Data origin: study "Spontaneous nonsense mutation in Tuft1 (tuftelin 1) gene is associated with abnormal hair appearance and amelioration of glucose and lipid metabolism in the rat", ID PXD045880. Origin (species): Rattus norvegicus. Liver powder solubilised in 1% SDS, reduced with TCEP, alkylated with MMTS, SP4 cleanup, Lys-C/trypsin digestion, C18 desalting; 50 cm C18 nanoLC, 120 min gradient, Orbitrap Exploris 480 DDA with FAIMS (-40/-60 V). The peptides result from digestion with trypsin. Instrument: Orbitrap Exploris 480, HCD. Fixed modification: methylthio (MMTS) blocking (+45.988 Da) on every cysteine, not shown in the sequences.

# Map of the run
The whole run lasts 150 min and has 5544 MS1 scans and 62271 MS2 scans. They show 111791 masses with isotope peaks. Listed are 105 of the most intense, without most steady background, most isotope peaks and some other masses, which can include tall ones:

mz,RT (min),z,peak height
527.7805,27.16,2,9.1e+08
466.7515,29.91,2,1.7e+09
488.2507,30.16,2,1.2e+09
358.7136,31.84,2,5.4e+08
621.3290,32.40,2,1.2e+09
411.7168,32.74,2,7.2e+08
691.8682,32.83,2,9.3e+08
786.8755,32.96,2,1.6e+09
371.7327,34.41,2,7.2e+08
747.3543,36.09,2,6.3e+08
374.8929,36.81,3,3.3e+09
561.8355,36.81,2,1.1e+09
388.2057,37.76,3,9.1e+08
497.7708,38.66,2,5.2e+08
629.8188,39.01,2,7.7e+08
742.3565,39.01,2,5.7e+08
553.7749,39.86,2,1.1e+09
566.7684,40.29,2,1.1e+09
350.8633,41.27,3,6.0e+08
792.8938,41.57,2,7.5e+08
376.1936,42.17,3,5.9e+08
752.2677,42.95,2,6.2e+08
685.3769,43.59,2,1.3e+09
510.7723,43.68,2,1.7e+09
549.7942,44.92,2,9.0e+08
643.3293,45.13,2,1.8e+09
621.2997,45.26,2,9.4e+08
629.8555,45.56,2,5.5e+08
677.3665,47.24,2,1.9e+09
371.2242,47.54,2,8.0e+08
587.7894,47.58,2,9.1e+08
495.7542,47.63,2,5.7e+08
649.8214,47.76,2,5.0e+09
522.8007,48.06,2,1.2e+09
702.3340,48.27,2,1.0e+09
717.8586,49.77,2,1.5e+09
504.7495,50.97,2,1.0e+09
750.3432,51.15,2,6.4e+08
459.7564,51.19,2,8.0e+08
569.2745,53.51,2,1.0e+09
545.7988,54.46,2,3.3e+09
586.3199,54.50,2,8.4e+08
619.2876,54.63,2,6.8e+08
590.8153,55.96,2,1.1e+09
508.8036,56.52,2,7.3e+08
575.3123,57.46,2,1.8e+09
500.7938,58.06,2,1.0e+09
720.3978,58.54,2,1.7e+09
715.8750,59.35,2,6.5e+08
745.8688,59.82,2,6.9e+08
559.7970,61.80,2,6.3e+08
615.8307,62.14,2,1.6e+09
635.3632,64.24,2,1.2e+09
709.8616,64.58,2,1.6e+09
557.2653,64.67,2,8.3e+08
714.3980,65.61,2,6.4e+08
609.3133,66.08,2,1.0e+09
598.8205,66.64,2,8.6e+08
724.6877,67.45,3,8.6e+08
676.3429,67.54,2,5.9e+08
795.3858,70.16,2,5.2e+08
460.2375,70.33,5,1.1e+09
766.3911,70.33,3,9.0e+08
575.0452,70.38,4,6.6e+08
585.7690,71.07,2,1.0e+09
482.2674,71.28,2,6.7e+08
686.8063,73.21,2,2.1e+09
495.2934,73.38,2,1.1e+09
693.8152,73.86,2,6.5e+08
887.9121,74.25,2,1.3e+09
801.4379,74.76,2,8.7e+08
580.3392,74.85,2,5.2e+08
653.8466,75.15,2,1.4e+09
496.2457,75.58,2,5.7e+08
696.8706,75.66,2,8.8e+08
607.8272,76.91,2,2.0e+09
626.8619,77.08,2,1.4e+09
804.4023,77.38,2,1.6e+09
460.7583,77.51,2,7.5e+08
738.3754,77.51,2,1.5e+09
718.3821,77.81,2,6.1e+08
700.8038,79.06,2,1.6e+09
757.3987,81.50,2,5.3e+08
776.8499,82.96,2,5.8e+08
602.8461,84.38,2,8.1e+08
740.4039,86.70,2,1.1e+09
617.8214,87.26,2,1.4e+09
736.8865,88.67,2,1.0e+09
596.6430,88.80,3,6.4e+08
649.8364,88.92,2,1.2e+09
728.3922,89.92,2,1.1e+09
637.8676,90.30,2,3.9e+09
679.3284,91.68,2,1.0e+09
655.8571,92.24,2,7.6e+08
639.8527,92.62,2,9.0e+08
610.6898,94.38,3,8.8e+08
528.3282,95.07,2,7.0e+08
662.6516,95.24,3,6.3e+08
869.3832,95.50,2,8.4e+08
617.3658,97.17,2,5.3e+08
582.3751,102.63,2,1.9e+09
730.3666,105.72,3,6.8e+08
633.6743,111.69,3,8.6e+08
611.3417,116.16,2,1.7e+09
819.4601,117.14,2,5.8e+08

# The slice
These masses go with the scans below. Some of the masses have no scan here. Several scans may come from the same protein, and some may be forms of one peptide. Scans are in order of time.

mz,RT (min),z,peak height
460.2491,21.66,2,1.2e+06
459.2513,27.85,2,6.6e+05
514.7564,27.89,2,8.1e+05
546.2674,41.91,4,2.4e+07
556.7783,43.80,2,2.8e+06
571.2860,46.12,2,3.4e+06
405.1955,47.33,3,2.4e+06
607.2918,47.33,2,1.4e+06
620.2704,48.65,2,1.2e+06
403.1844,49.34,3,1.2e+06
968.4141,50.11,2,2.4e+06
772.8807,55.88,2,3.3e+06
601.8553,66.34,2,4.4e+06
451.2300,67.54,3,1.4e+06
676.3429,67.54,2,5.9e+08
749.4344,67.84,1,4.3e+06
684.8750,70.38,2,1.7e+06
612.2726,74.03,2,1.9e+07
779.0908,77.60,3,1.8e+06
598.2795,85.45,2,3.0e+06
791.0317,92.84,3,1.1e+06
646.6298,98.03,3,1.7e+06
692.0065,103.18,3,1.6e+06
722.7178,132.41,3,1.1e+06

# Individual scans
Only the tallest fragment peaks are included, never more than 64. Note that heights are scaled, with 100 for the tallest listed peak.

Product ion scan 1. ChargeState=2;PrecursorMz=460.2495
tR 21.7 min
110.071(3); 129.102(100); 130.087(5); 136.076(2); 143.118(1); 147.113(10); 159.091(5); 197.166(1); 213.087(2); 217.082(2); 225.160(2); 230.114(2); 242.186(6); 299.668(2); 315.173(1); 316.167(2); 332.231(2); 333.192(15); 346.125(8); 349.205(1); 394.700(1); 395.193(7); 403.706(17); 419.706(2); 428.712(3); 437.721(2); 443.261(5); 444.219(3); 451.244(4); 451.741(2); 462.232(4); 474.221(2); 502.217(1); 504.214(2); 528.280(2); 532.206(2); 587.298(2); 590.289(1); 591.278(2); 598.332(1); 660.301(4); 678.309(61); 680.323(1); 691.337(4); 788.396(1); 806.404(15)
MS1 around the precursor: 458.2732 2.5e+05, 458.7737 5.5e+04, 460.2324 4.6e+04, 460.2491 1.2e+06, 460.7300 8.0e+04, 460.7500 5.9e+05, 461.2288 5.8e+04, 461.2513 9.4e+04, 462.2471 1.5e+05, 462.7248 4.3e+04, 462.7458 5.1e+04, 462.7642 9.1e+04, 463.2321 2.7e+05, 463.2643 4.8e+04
Sequence: LKSEEWK
Reliability: 99%
Source protein: Enoyl-CoA delta isomerase 2 (Eci3, A0A0G2K277)
Matched peaks:
- y1-18, 129.10
- y1-17, 130.09
- y1, 147.11
- imm(W), 159.09
- internal SE, 217.08
- b2-17, 225.16
- b2, 242.19
- y2-17, 316.17
- y2, 333.19
- internal SEE, 346.13
- y6-18^2, 394.70
- y6-17^2, 395.19
- y6^2, 403.71
- y3-18, 444.22
- p-18^2, 451.24
- y3, 462.23
- internal KSEE, 474.22
- internal SEEW, 532.21
- b5, 587.30
- y4, 591.28
- y5-18, 660.30
- y5, 678.31
- y6-18, 788.40
- y6, 806.40

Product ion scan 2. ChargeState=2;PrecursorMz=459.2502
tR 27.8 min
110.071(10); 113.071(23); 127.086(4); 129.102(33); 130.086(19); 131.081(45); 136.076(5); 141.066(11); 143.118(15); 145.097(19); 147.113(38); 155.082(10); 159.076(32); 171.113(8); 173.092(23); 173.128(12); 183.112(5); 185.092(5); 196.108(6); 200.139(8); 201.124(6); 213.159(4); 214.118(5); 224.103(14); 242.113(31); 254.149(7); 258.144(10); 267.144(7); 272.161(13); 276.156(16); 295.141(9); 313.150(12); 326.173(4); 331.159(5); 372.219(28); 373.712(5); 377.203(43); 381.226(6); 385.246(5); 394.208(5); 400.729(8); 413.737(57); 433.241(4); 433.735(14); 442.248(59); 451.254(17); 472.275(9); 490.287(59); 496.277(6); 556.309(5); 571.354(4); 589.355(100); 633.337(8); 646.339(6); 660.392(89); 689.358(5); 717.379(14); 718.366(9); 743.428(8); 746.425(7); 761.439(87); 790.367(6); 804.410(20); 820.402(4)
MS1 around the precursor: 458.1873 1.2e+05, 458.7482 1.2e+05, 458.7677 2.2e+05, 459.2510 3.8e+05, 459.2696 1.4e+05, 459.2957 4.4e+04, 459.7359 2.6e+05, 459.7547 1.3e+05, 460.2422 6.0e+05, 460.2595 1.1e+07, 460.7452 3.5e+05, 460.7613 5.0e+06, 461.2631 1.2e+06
Sequence: LSALQEEK
Reliability: 99%
Source protein: G protein pathway suppressor 2 (Gps2, A0A8I6GLY5)
Matched peaks:
- y1-18, 129.10
- y1-17, 130.09
- y1, 147.11
- a2, 173.13
- b2-18, 183.11
- b2, 201.12
- b3-18, 254.15
- y2-18, 258.14
- b3, 272.16
- y2, 276.16
- b4, 385.25
- b5-17, 496.28
- y5, 646.34
- y6, 717.38
- y7, 804.41

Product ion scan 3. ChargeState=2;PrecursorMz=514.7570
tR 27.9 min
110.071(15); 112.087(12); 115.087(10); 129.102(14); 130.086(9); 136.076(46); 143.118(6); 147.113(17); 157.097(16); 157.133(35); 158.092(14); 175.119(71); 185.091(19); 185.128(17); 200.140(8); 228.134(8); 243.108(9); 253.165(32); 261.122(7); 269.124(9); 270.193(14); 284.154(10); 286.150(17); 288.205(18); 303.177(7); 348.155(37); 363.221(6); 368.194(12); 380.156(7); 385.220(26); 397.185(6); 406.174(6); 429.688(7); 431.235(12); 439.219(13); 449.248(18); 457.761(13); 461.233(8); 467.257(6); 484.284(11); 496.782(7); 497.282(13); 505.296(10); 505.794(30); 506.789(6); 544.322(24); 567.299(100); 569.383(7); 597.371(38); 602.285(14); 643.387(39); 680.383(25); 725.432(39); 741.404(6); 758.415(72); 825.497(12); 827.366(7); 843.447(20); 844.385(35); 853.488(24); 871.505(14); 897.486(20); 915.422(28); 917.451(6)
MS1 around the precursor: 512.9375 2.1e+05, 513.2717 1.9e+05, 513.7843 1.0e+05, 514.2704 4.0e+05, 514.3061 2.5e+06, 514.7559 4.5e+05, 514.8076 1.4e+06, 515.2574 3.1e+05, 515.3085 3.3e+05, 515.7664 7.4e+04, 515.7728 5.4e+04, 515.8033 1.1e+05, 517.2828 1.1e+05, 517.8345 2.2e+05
Sequence: LANQYYEK
Reliability: 99%
Source protein: Eukaryotic elongation factor 2 kinase (Eef2k, P70531)
Matched peaks:
- y1-18, 129.10
- y1-17, 130.09
- imm(Y), 136.08
- y1, 147.11
- a2, 157.13
- b2, 185.13
- y3, 439.22
- y4, 602.29
- y6-17, 827.37
- y6, 844.39
- y7, 915.42

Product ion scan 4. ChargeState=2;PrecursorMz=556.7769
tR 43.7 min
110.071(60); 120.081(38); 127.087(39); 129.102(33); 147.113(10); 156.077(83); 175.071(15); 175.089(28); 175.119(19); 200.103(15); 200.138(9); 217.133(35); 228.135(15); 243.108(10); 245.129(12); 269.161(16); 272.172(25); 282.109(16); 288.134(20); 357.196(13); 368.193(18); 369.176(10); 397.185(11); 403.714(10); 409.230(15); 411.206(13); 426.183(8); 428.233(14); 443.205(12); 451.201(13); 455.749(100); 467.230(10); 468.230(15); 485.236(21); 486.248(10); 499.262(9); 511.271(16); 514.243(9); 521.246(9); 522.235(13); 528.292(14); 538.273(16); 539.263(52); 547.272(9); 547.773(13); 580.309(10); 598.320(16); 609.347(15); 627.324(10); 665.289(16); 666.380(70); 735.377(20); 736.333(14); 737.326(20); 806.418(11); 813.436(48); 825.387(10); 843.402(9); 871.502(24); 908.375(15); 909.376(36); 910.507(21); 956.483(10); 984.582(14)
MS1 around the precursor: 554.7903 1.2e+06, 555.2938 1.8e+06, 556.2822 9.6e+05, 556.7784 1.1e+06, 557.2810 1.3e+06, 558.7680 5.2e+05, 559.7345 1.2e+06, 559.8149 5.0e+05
Sequence: DSPFGSIHPR
Reliability: 99%
Source protein: Sialate O-acetylesterase (Siae, P82450)
Matched peaks:
- imm(H), 110.07
- imm(F), 120.08
- a2, 175.07
- y1, 175.12
- y2, 272.17
- b3-18, 282.11
- y3, 409.23
- y8^2, 455.75
- y9^2, 499.26
- p-18^2, 547.77
- y5, 609.35
- y7, 813.44

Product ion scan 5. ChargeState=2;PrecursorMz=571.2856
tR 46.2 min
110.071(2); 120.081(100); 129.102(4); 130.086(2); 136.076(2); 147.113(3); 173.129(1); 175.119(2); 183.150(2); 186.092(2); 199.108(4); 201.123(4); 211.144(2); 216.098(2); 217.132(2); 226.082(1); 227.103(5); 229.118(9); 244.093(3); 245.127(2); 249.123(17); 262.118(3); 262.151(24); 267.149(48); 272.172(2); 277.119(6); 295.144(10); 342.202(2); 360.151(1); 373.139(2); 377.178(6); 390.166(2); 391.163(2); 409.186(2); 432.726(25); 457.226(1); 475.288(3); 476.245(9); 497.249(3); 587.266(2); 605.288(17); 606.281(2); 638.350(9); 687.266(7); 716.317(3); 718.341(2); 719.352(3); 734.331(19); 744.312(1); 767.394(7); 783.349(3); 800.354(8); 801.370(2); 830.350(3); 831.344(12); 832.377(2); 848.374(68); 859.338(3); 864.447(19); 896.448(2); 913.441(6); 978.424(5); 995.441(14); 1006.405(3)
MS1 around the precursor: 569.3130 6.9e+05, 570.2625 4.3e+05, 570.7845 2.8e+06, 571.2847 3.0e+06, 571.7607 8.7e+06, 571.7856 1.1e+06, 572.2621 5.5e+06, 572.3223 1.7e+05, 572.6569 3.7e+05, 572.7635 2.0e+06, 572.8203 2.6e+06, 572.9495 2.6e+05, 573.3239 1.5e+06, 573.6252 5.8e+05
Sequence: FEPEYSQIK at M+1
Reliability: 90%
Matched peaks:
- imm(F), 120.08
- y1-18, 129.10
- y1-17, 130.09
- imm(Y), 136.08
- y1, 147.11
- a2, 249.12
- b2, 277.12
- internal PEY, 390.17
- y7^2, 432.73
- y4, 475.29
- y8^2, 497.25
- y5, 638.35
- internal PEYSQI, 718.34
- y6, 767.39
- y7, 864.45
Probably mixed in: FFNEEVDSR [z=2] - y1 175.12, y2 262.15, b2 295.14, y3 377.18, b3 409.19, y4 476.25, y5 605.29, y6 734.33, y7 848.37, y8 995.44

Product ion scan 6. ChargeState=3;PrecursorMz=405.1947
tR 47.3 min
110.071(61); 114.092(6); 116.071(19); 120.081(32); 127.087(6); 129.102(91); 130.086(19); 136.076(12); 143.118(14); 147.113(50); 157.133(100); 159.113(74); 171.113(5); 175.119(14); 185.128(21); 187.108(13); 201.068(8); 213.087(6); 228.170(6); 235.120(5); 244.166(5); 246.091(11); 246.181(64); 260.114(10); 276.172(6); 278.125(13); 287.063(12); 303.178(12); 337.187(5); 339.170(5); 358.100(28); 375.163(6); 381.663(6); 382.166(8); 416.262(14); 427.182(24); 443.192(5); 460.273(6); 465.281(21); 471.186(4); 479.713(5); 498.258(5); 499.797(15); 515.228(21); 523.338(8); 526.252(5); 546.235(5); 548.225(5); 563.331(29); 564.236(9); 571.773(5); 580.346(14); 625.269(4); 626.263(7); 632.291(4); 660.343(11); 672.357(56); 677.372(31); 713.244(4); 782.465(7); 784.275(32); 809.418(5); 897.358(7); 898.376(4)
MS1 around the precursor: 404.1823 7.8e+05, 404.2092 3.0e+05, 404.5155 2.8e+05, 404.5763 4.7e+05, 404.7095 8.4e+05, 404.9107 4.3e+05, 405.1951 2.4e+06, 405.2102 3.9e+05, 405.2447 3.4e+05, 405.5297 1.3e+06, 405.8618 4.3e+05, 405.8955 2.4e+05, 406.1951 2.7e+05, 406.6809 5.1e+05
Sequence: ALACHPDVDVK
Reliability: 99%
Source protein: Armadillo repeat-containing protein 10 (Armc10, B1WBW4)
Matched peaks:
- imm(H), 110.07
- y1-18, 129.10
- y1-17, 130.09
- y1, 147.11
- a2, 157.13
- b2, 185.13
- a3, 228.17
- y2, 246.18
- internal ACH, 358.10
- b8^2, 427.18
- y4, 460.27
- internal LACH, 471.19
- y8^2, 479.71
- y9^2, 515.23
- internal PDVDV, 526.25
- y10^2, 571.77
- y6, 672.36
- y7, 809.42

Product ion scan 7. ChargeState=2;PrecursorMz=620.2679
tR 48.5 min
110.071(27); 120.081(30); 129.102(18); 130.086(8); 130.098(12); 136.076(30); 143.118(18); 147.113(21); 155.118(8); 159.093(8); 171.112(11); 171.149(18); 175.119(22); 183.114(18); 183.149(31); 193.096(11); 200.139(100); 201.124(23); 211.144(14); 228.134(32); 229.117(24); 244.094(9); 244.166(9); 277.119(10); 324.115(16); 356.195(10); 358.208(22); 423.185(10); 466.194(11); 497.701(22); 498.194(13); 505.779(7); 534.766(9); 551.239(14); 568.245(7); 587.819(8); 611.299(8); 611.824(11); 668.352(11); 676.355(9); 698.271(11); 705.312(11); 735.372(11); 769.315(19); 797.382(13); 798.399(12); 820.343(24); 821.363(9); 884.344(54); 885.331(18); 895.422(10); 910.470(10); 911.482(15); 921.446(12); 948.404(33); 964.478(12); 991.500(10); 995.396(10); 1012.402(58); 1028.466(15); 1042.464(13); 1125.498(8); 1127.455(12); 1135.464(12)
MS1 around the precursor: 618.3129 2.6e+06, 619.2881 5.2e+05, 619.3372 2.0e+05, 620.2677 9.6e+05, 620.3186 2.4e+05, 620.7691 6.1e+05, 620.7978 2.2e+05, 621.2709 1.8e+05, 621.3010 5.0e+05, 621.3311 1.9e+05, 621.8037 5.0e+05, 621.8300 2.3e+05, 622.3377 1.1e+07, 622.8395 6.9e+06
Sequence: NLQDAM[Oxidation]QVCR
Reliability: 99%
Source protein: T-complex protein 1 subunit gamma (Cct3, Q6P502)
Matched peaks:
- y1, 175.12
- a2, 200.14
- b2, 228.13
- y2, 324.12
- b3, 356.20
- y3, 423.19
- y8-18^2, 497.70
- y8-17^2, 498.19
- y4, 551.24
- y5, 698.27
- y6, 769.32
- y7-64, 820.34
- y7, 884.34
- y8-64, 948.40
- y8, 1012.40
- y9, 1125.50

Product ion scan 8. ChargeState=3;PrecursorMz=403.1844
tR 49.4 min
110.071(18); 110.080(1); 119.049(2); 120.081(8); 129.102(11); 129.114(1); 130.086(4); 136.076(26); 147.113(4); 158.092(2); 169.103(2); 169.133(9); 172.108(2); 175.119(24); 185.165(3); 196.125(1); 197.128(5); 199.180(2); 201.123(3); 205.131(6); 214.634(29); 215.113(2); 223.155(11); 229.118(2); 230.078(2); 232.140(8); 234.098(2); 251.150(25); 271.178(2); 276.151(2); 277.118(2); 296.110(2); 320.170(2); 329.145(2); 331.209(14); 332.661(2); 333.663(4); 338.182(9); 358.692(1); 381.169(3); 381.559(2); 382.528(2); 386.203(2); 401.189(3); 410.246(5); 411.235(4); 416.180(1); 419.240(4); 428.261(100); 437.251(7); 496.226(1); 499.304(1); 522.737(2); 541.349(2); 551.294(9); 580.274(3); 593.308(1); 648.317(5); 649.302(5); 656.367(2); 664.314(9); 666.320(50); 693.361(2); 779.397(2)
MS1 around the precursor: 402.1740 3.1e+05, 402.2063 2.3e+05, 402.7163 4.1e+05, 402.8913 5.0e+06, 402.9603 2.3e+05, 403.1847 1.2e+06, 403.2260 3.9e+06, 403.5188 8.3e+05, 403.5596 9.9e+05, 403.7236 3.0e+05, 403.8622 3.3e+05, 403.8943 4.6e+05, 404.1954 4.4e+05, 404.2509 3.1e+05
Sequence: YGWHPATVCK
Reliability: 90%
Source protein: Mothers against decapentaplegic homolog 3 (Smad3, P84025) (or a close relative)
Matched peaks:
- imm(H), 110.07
- y1-18, 129.10
- y1-17, 130.09
- imm(Y), 136.08
- y1, 147.11
- y2, 296.11
- y6^2, 332.66
- y7^2, 401.19
- y4, 496.23
- y9^2, 522.74
- y6, 664.31

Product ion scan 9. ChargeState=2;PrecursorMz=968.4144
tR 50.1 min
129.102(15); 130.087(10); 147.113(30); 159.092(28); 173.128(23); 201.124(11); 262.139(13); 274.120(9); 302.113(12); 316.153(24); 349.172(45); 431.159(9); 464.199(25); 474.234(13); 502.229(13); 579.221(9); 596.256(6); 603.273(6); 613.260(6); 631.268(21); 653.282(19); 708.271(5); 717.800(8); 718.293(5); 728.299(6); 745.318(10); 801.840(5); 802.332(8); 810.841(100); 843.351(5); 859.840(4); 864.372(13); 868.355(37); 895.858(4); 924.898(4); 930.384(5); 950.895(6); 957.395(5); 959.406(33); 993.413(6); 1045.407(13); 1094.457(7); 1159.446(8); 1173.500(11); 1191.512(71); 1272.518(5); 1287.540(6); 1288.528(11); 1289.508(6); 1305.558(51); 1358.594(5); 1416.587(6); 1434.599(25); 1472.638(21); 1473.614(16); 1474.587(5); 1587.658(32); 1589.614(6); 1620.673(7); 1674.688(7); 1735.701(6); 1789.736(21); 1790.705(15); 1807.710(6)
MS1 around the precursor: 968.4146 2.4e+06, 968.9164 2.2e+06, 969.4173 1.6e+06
Sequence: SLDWENPTEREDDSDK
Reliability: 99%
Source protein: Glycogen debranching enzyme (Agl, A6HVA9)
Matched peaks:
- y1-18, 129.10
- y1-17, 130.09
- y1, 147.11
- imm(W), 159.09
- a2, 173.13
- b2, 201.12
- y2, 262.14
- internal DW-28, 274.12
- internal DW, 302.11
- b3, 316.15
- y3, 349.17
- internal DWE, 431.16
- y4, 464.20
- a4, 474.23
- b4, 502.23
- y5, 579.22
- y10^2, 596.26
- a5, 603.27
- b5-18, 613.26
- b5, 631.27
- y11^2, 653.28
- y6, 708.27
- y12^2, 717.80
- b6-17, 728.30
- b6, 745.32
- y13-18^2, 801.84
- y13-17^2, 802.33
- y13^2, 810.84
- y14-17^2, 859.84
- y7, 864.37
- y14^2, 868.36
- y15^2, 924.90
- p-18^2, 959.41
- y8, 993.41
- y9, 1094.46
- y10-18, 1173.50
- y10, 1191.51
- y11-18, 1287.54
- y11-17, 1288.53
- y11, 1305.56
- y12-18, 1416.59
- y12, 1434.60
- b12, 1472.64
- b13, 1587.66
- y13, 1620.67
- b14, 1674.69
- y14, 1735.70
- b15, 1789.74

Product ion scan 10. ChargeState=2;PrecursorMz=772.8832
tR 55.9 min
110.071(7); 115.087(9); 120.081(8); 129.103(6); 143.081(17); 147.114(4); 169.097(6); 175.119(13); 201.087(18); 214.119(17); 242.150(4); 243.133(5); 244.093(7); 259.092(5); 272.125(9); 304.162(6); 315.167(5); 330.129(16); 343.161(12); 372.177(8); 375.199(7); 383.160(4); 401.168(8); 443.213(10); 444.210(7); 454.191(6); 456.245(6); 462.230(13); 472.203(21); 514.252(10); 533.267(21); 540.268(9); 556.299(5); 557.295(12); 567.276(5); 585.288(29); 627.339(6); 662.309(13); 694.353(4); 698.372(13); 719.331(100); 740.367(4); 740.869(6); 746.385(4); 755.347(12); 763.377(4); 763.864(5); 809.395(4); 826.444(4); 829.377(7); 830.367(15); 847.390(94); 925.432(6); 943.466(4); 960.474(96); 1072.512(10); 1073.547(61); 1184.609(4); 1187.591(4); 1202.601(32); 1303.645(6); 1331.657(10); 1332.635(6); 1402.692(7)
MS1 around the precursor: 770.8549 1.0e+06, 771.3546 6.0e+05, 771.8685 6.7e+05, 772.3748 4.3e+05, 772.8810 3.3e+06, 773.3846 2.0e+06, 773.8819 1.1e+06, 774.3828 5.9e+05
Sequence: AAAEELLQGEASAER
Reliability: 99%
Source protein: Tubulin-specific chaperone C (Tbcc, M0R7S2)
Matched peaks:
- a2, 115.09
- b2, 143.08
- y1, 175.12
- internal AE, 201.09
- b3, 214.12
- internal LQ, 242.15
- internal EL, 243.13
- internal EE, 259.09
- internal AAE, 272.13
- y2, 304.16
- a4, 315.17
- internal AEE, 330.13
- b4, 343.16
- internal EEL, 372.18
- y3, 375.20
- internal AAEE, 401.17
- internal AEEL, 443.21
- a5, 444.21
- b5-18, 454.19
- y4, 462.23
- b5, 472.20
- y5, 533.27
- a6, 557.30
- b6-18, 567.28
- b6, 585.29
- y6, 662.31
- b7, 698.37
- y7, 719.33
- y8-18, 829.38
- y8-17, 830.37
- y8, 847.39
- y9, 960.47
- y11, 1202.60
- y13, 1402.69

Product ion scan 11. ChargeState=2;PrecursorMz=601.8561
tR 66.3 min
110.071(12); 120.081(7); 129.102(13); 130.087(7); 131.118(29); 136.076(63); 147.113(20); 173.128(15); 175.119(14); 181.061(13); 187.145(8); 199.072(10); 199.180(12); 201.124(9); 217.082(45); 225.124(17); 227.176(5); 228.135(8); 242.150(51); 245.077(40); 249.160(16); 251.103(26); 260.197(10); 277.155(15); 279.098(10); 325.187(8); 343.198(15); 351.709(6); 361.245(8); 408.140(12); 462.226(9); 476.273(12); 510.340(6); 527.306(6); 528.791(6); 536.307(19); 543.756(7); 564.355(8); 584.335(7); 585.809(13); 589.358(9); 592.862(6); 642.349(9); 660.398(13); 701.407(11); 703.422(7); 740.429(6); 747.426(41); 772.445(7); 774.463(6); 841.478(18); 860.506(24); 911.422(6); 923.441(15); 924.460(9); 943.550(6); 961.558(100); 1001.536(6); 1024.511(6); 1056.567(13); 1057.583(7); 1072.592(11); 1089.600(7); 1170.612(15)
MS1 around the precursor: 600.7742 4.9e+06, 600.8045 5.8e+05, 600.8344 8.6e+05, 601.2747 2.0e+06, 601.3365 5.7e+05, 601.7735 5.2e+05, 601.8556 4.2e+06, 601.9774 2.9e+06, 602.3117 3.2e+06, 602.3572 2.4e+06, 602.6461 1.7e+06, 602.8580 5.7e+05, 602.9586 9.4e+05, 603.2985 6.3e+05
Sequence: IQTLSAIDTIK
Reliability: 99%
Source protein: Galectin (Lgalsl, B4F7A3)
Matched peaks:
- y1-18, 129.10
- y1-17, 130.09
- y1, 147.11
- b2-17, 225.12
- b2, 242.15
- y2, 260.20
- b3-18, 325.19
- b3, 343.20
- y3, 361.25
- y4, 476.27
- y10-18^2, 536.31
- y5, 589.36
- y6, 660.40
- y7, 747.43
- y8, 860.51
- y9-18, 943.55
- y9, 961.56
- y10-17, 1072.59

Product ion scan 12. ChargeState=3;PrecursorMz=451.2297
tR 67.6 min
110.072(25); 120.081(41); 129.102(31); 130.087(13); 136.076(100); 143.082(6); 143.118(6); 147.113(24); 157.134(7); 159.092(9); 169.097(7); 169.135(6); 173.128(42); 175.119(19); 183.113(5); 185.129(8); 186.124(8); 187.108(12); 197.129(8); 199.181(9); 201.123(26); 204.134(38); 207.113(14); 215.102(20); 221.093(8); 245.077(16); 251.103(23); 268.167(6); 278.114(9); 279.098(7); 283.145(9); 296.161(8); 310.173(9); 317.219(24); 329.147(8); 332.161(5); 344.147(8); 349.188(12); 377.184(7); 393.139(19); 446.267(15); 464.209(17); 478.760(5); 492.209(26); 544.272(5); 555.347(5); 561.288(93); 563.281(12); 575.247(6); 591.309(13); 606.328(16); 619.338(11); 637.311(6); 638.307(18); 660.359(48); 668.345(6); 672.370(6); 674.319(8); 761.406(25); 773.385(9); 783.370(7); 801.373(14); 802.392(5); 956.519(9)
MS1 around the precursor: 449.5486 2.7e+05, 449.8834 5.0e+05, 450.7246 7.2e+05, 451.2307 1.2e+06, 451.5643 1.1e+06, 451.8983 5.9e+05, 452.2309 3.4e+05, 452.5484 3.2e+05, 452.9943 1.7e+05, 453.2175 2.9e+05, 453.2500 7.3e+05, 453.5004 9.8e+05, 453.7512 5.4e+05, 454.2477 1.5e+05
Sequence: VDYGGVTVDELGK
Reliability: 99%
Source protein: Phosphatidylethanolamine-binding protein 1 (Pebp1, P31044)
Matched peaks:
- y1-18, 129.10
- y1-17, 130.09
- imm(Y), 136.08
- y1, 147.11
- internal VT-28, 173.13
- internal VT-18, 183.11
- y2-18, 186.12
- a2, 187.11
- internal VT, 201.12
- y2, 204.13
- b2, 215.10
- internal YG, 221.09
- internal DE, 245.08
- internal DY-28, 251.10
- internal YGG, 278.11
- internal DY, 279.10
- y3, 317.22
- internal VDE, 344.15
- internal YGGV, 377.18
- internal DYGG, 393.14
- y10-18^2, 478.76
- b5, 492.21
- y5, 561.29
- y6, 660.36
- b7-18, 674.32
- y7, 761.41
- b8-18, 773.39

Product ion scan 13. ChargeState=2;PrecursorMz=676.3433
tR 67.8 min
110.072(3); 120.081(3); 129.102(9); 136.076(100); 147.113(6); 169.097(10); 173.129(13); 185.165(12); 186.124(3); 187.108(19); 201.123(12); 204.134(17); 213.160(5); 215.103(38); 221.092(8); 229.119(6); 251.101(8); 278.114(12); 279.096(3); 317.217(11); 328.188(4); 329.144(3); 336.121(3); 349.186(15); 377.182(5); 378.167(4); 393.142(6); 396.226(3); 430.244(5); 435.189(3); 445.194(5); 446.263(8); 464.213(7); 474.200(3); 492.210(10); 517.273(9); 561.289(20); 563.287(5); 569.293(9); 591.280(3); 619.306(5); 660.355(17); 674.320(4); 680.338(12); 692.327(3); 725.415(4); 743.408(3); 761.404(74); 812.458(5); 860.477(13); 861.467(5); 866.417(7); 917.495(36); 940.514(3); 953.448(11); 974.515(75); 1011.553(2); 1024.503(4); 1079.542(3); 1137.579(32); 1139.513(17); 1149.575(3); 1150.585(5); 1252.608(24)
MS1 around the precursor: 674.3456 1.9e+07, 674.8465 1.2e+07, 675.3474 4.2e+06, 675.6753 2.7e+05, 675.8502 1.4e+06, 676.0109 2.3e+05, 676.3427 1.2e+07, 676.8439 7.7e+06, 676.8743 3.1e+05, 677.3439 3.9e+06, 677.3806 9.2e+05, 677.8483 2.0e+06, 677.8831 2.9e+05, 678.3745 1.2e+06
Same neutral mass as scan 12, in a different charge state and at about the same time. The peaks in common include that scan's b2, b5, y1, y2, y3, y5, y6 and y7.
Sequence: VDYGGVTVDELGK
Reliability: 99%
Source protein: Phosphatidylethanolamine-binding protein 1 (Pebp1, P31044)
Matched peaks:
- y1-18, 129.10
- imm(Y), 136.08
- y1, 147.11
- internal VT-28, 173.13
- y2-18, 186.12
- a2, 187.11
- internal VT, 201.12
- y2, 204.13
- b2, 215.10
- internal YG, 221.09
- internal DY-28, 251.10
- internal YGG, 278.11
- internal DY, 279.10
- y3, 317.22
- internal DYG, 336.12
- internal YGGV, 377.18
- b3, 378.17
- internal DYGG, 393.14
- b4, 435.19
- internal TVDE, 445.19
- y4, 446.26
- a5, 464.21
- b5-18, 474.20
- b5, 492.21
- y5, 561.29
- a6, 563.29
- y11^2, 569.29
- b6, 591.28
- y6, 660.36
- b7-18, 674.32
- b7, 692.33
- y7, 761.40
- y8, 860.48
- y9, 917.50
- y10, 974.52
- y11, 1137.58
- y12, 1252.61

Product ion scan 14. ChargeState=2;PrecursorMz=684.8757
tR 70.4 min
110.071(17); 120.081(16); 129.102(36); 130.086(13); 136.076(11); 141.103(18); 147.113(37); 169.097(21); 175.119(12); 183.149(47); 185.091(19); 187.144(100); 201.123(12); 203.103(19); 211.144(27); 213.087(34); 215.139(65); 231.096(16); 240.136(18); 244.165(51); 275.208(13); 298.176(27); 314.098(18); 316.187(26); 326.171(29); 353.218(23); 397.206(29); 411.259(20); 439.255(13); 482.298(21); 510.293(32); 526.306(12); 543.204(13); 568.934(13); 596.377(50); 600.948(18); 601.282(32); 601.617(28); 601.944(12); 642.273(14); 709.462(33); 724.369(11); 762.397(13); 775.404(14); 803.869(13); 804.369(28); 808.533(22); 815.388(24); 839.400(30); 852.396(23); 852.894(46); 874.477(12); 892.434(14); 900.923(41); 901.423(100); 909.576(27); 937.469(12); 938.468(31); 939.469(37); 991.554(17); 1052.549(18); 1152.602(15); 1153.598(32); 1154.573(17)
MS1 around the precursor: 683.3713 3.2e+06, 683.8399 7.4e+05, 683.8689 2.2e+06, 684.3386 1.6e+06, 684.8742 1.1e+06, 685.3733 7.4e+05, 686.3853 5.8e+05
Sequence: DSEQTVIPAAIPK
Reliability: 99%
Source protein: Serine/threonine-protein kinase WNK1 (Wnk1, Q9JIH7)
Matched peaks:
- y1-18, 129.10
- y1-17, 130.09
- y1, 147.11
- internal PAA, 240.14
- y2, 244.17
- b3-18, 314.10
- internal IPAA, 353.22
- y4-17, 411.26
- y5-17, 482.30
- b5-18, 543.20
- y6, 596.38
- b6-18, 642.27
- y7, 709.46
- y8, 808.53
- y9, 909.58

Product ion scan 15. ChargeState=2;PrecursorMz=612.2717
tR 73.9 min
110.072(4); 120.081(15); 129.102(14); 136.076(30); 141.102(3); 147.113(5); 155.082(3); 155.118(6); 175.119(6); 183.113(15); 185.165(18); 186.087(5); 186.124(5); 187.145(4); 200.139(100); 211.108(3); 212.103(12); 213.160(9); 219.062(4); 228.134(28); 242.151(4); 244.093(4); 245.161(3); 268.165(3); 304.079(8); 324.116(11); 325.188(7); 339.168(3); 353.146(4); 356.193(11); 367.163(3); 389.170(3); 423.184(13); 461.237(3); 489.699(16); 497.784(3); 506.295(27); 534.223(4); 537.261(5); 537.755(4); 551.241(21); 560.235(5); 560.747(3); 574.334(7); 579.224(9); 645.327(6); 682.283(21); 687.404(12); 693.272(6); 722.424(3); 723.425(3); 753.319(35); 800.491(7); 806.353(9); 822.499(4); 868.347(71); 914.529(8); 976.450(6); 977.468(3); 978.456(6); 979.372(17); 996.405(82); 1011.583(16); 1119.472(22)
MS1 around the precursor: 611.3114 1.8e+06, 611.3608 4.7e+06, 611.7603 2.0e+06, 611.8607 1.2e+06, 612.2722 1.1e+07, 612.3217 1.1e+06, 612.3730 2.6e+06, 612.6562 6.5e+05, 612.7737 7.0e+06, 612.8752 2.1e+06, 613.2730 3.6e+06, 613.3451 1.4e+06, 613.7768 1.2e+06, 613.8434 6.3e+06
Against scan 7, this peptide measures about 15.99 Da lighter. The peaks in common include that scan's b2, b3, y1, y2, y3 and y4. Shifted by that mass: scan 7's y5 to 682.28, y6 to 753.32, y7 to 868.35, y8 to 996.41.
Sequence: NLQDAMQVCR
Reliability: 99%
Source protein: T-complex protein 1 subunit gamma (Cct3, Q6P502)
Matched peaks:
- y1, 175.12
- a2, 200.14
- b2-17, 211.11
- b2, 228.13
- internal LQ, 242.15
- internal QD, 244.09
- y2, 324.12
- b3-17, 339.17
- b3, 356.19
- y3, 423.18
- y8-18^2, 489.70
- y4, 551.24
- y5, 682.28
- y6, 753.32
- y7, 868.35
- y8-17, 979.37
- y8, 996.41
Probably mixed in: IVPNILLEQGK [z=2] - y1 147.11, b2 213.16, y4 461.24, y6 687.40, y7 800.49, y8 914.53, y9 1011.58

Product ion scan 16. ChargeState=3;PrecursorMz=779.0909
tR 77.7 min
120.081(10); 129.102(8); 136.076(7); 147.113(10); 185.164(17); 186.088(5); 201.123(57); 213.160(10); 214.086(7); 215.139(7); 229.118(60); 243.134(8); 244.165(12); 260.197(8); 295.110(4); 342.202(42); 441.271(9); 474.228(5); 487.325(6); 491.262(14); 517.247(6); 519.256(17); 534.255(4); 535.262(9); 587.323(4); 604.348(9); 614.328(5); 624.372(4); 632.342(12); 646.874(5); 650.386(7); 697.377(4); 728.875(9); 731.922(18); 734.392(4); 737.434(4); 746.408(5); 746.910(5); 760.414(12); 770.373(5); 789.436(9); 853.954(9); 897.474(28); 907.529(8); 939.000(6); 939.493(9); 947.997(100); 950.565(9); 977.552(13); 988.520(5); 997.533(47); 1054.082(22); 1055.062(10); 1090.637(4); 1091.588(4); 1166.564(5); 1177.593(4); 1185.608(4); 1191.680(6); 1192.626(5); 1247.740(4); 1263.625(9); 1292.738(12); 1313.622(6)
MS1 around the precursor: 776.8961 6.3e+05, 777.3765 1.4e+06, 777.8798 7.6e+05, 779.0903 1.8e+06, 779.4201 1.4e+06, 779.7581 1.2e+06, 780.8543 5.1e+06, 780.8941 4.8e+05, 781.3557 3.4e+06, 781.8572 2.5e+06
Sequence: DILVTSEDGITTITFNRPSKK
Reliability: 99%
Source protein: Enoyl-CoA delta isomerase 2 (Eci3, A0A0G2K277)
Matched peaks:
- imm(F), 120.08
- y1-18, 129.10
- y1, 147.11
- internal LV-28, 185.16
- a2, 201.12
- internal LV, 213.16
- internal IT, 215.14
- b2, 229.12
- b3, 342.20
- b4, 441.27
- y11^2, 646.87
- y13^2, 731.92
- y14^2, 789.44
- y15^2, 853.95
- y16^2, 897.47
- y17^2, 948.00
- y8, 977.55
- y18-18^2, 988.52
- y18^2, 997.53
- y19^2, 1054.08
- y9, 1090.64
- y10, 1191.68
- y11, 1292.74

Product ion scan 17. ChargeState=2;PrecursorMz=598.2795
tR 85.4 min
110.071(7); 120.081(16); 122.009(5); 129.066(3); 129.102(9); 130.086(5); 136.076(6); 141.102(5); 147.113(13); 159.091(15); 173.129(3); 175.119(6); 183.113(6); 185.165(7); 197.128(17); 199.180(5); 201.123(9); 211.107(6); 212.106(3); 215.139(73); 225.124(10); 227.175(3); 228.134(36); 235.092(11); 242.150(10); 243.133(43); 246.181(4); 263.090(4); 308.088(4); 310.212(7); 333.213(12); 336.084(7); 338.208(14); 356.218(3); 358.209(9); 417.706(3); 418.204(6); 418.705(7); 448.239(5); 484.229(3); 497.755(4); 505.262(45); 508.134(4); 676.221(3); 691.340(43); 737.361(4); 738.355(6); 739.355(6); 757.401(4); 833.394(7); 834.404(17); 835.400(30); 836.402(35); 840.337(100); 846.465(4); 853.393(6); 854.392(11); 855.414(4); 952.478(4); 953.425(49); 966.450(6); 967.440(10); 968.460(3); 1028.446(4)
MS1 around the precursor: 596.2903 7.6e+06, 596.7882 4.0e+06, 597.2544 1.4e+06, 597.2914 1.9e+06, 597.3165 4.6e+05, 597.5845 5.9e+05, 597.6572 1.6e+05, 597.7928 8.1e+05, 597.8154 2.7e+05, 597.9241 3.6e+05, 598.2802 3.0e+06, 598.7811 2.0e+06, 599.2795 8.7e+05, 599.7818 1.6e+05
Sequence: ELICWGDSVK
Reliability: 99%
Source protein: Glycogen debranching enzyme (Agl, A6HVA9)
Matched peaks:
- y1-18, 129.10
- y1-17, 130.09
- y1, 147.11
- imm(W), 159.09
- internal LI-28, 199.18
- a2, 215.14
- b2-18, 225.12
- internal LI, 227.18
- internal IC-28, 235.09
- b2, 243.13
- y2, 246.18
- internal IC, 263.09
- internal CW-28, 308.09
- y3, 333.21
- internal CW, 336.08
- b3-18, 338.21
- b3, 356.22
- y4, 448.24
- y5, 505.26
- internal CWGD, 508.13
- y6, 691.34
- y7, 840.34
- y8, 953.43

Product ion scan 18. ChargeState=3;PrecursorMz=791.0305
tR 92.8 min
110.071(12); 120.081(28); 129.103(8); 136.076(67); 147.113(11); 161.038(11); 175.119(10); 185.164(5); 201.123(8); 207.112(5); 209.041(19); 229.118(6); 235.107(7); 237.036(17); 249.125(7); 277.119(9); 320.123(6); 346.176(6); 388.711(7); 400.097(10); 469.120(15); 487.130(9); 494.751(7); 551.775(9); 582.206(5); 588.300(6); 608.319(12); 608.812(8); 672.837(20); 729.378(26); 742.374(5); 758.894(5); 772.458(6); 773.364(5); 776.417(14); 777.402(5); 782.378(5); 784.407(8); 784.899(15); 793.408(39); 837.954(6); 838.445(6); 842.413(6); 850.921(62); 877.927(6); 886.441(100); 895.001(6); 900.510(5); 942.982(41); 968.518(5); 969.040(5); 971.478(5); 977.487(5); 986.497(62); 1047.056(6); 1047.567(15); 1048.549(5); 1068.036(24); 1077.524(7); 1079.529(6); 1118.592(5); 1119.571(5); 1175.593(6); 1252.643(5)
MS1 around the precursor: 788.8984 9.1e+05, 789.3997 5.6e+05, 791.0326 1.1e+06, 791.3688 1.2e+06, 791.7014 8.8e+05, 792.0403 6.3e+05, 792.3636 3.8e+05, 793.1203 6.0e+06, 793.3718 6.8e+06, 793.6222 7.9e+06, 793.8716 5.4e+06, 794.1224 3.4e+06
Sequence: SCYSLADQLELNPDFSRPNR
Reliability: 99%
Source protein: Glycogen debranching enzyme (Agl, A6HVA9)
Matched peaks:
- imm(F), 120.08
- imm(Y), 136.08
- y1, 175.12
- internal SL, 201.12
- internal FS-28, 207.11
- a2, 209.04
- internal FS, 235.11
- b2, 237.04
- y6^2, 388.71
- b3, 400.10
- b4-18, 469.12
- b4, 487.13
- y8^2, 494.75
- y9^2, 551.78
- b5-18, 582.21
- y10^2, 608.32
- y11^2, 672.84
- y12^2, 729.38
- y6, 776.42
- y13-18^2, 784.41
- y13-17^2, 784.90
- y13^2, 793.41
- y14-17^2, 842.41
- y14^2, 850.92
- y15-17^2, 877.93
- y15^2, 886.44
- y16^2, 942.98
- y8-17, 971.48
- y17-18^2, 977.49
- y17^2, 986.50
- y18^2, 1068.04

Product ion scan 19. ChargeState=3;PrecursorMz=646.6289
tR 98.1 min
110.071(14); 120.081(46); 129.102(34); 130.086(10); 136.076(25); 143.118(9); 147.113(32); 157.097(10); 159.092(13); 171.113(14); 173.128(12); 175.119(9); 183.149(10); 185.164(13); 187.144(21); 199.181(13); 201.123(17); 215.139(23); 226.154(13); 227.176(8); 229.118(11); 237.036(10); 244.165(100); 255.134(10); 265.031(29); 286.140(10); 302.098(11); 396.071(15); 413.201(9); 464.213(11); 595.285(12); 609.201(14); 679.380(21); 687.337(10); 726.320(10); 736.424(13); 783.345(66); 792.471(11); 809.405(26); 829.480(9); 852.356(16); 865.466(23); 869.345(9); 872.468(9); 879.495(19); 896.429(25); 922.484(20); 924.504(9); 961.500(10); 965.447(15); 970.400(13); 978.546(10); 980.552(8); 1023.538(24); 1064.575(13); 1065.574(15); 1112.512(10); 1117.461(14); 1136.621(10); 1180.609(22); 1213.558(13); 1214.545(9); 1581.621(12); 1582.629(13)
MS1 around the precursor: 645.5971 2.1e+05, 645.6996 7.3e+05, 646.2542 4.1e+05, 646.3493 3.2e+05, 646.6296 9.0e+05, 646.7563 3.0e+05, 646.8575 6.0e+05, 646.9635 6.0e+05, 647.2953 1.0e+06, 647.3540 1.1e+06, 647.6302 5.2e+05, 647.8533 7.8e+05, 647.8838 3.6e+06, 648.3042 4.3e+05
Sequence: IGDEYFTFITDCKDPK
Reliability: 99%
Source protein: T-complex protein 1 subunit gamma (Cct3, Q6P502)
Matched peaks:
- imm(F), 120.08
- y1-18, 129.10
- y1-17, 130.09
- imm(Y), 136.08
- a2, 143.12
- y1, 147.11
- b2, 171.11
- y2-18, 226.15
- y2, 244.17
- b3, 286.14
- internal GDE, 302.10
- y7, 852.36
- y8, 965.45
- y9, 1112.51
- y10, 1213.56
Probably mixed in: GVLTLSFELADK [z=2] - b2 157.10, y7 809.41, y8 922.48, y9 1023.54, y10 1136.62

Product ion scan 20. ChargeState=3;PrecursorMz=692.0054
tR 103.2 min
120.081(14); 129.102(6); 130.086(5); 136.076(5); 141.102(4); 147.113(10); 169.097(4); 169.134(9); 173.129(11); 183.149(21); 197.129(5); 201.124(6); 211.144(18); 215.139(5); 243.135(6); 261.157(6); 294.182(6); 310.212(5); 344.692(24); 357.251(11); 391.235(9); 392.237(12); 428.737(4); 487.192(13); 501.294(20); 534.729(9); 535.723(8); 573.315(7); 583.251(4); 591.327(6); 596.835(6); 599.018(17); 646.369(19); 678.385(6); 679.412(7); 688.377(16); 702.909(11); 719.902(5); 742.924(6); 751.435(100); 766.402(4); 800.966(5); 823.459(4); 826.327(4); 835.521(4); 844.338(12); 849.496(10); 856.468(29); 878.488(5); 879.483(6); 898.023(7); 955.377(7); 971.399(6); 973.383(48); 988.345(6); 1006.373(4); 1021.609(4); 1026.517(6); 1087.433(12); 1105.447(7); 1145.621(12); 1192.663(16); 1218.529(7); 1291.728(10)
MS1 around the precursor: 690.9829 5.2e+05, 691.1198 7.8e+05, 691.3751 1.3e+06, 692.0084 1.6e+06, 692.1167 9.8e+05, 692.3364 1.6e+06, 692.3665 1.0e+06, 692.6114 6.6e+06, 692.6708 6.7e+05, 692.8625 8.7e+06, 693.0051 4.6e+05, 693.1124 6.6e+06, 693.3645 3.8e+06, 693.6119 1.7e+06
Sequence: [Gln->pyro-Glu]-QCAVYHTSSVLPAPPFTAR
Reliability: 90%
Source protein: Sialate O-acetylesterase (Siae, P82450)
Matched peaks:
- imm(F), 120.08
- imm(Y), 136.08
- y6^2, 344.69
- y8^2, 428.74
- y5-18, 573.32
- y5, 591.33
- y6, 688.38
- y8, 856.47
- b9, 1006.37
- b10-18, 1087.43
- b10, 1105.45
- b11, 1218.53

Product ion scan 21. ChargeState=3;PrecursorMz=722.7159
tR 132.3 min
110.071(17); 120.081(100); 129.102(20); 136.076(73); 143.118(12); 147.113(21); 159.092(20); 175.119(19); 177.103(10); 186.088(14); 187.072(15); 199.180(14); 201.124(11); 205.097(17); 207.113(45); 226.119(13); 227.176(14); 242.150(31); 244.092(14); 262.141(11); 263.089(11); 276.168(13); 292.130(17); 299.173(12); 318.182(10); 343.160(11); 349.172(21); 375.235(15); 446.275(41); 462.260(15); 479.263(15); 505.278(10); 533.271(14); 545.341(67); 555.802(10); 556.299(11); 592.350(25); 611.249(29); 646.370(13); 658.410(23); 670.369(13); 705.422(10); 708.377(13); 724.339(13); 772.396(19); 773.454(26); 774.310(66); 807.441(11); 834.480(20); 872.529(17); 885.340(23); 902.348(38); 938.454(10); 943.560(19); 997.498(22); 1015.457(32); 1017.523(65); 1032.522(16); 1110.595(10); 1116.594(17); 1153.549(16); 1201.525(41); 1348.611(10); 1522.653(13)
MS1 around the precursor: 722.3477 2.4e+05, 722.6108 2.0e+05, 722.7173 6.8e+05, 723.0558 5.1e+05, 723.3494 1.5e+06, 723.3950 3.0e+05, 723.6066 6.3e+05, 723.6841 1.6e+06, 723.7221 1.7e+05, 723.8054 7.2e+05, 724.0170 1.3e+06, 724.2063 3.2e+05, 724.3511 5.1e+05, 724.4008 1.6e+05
Sequence: GFIQVYVDQVDEDIVAVTR
Reliability: 90%
Source protein: Glycogen debranching enzyme (Agl, A6HVA9)
Matched peaks:
- imm(F), 120.08
- imm(Y), 136.08
- y1, 175.12
- a2, 177.10
- b2, 205.10
- y2, 276.17
- b3, 318.18
- internal VDQ, 343.16
- y3, 375.24
- y4, 446.28
- y5, 545.34
- b6, 708.38
- y7, 773.45
- b7, 807.44
- y9, 1017.52
- b9-18, 1032.52
- y10, 1116.59

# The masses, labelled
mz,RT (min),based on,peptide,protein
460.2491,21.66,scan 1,LKSEEWK,Eci3
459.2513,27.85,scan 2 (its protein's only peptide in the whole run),LSALQEEK,Gps2 (rests on one peptide)
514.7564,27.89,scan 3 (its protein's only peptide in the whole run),LANQYYEK,Eef2k (rests on one peptide)
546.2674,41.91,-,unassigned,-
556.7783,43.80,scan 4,DSPFGSIHPR,Siae
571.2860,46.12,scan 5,FEPEYSQIK at M+1,-
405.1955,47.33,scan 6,ALACHPDVDVK,Armc10
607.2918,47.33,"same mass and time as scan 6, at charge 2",ALACHPDVDVK,Armc10
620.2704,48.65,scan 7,NLQDAM[Oxidation]QVCR,Cct3
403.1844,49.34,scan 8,YGWHPATVCK,Smad3 (or a close relative)
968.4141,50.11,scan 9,SLDWENPTEREDDSDK,Agl
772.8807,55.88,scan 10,AAAEELLQGEASAER,Tbcc
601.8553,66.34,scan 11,IQTLSAIDTIK,Lgalsl
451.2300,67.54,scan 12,VDYGGVTVDELGK,Pebp1
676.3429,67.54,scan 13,VDYGGVTVDELGK,Pebp1
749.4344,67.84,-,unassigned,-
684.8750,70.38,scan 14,DSEQTVIPAAIPK,Wnk1
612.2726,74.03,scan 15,NLQDAMQVCR,Cct3
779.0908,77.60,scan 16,DILVTSEDGITTITFNRPSKK,Eci3
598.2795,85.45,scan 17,ELICWGDSVK,Agl
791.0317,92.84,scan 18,SCYSLADQLELNPDFSRPNR,Agl
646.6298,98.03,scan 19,IGDEYFTFITDCKDPK,Cct3
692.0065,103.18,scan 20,[Gln->pyro-Glu]-QCAVYHTSSVLPAPPFTAR,Siae
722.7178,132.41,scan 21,GFIQVYVDQVDEDIVAVTR,Agl

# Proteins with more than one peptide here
- Scans 1 and 16: 2 peptides of Enoyl-CoA delta isomerase 2 (Eci3, A0A0G2K277). These scans cover residues 103-123 and 336-342 of its 355 residues.
- Scans 4 and 20: 2 peptides of Sialate O-acetylesterase (Siae, P82450). These scans cover residues 397-406 and 518-536 of its 542 residues.
- Scans 7, 15 and 19: 2 peptides of T-complex protein 1 subunit gamma (Cct3, Q6P502). These scans cover residues 355-370 and 390-399 of its 545 residues.
- Scans 9, 17, 18 and 21: 4 peptides of Glycogen debranching enzyme (Agl, A6HVA9). These scans cover residues 64-79, 171-190, 483-492 and 716-734 of its 1532 residues.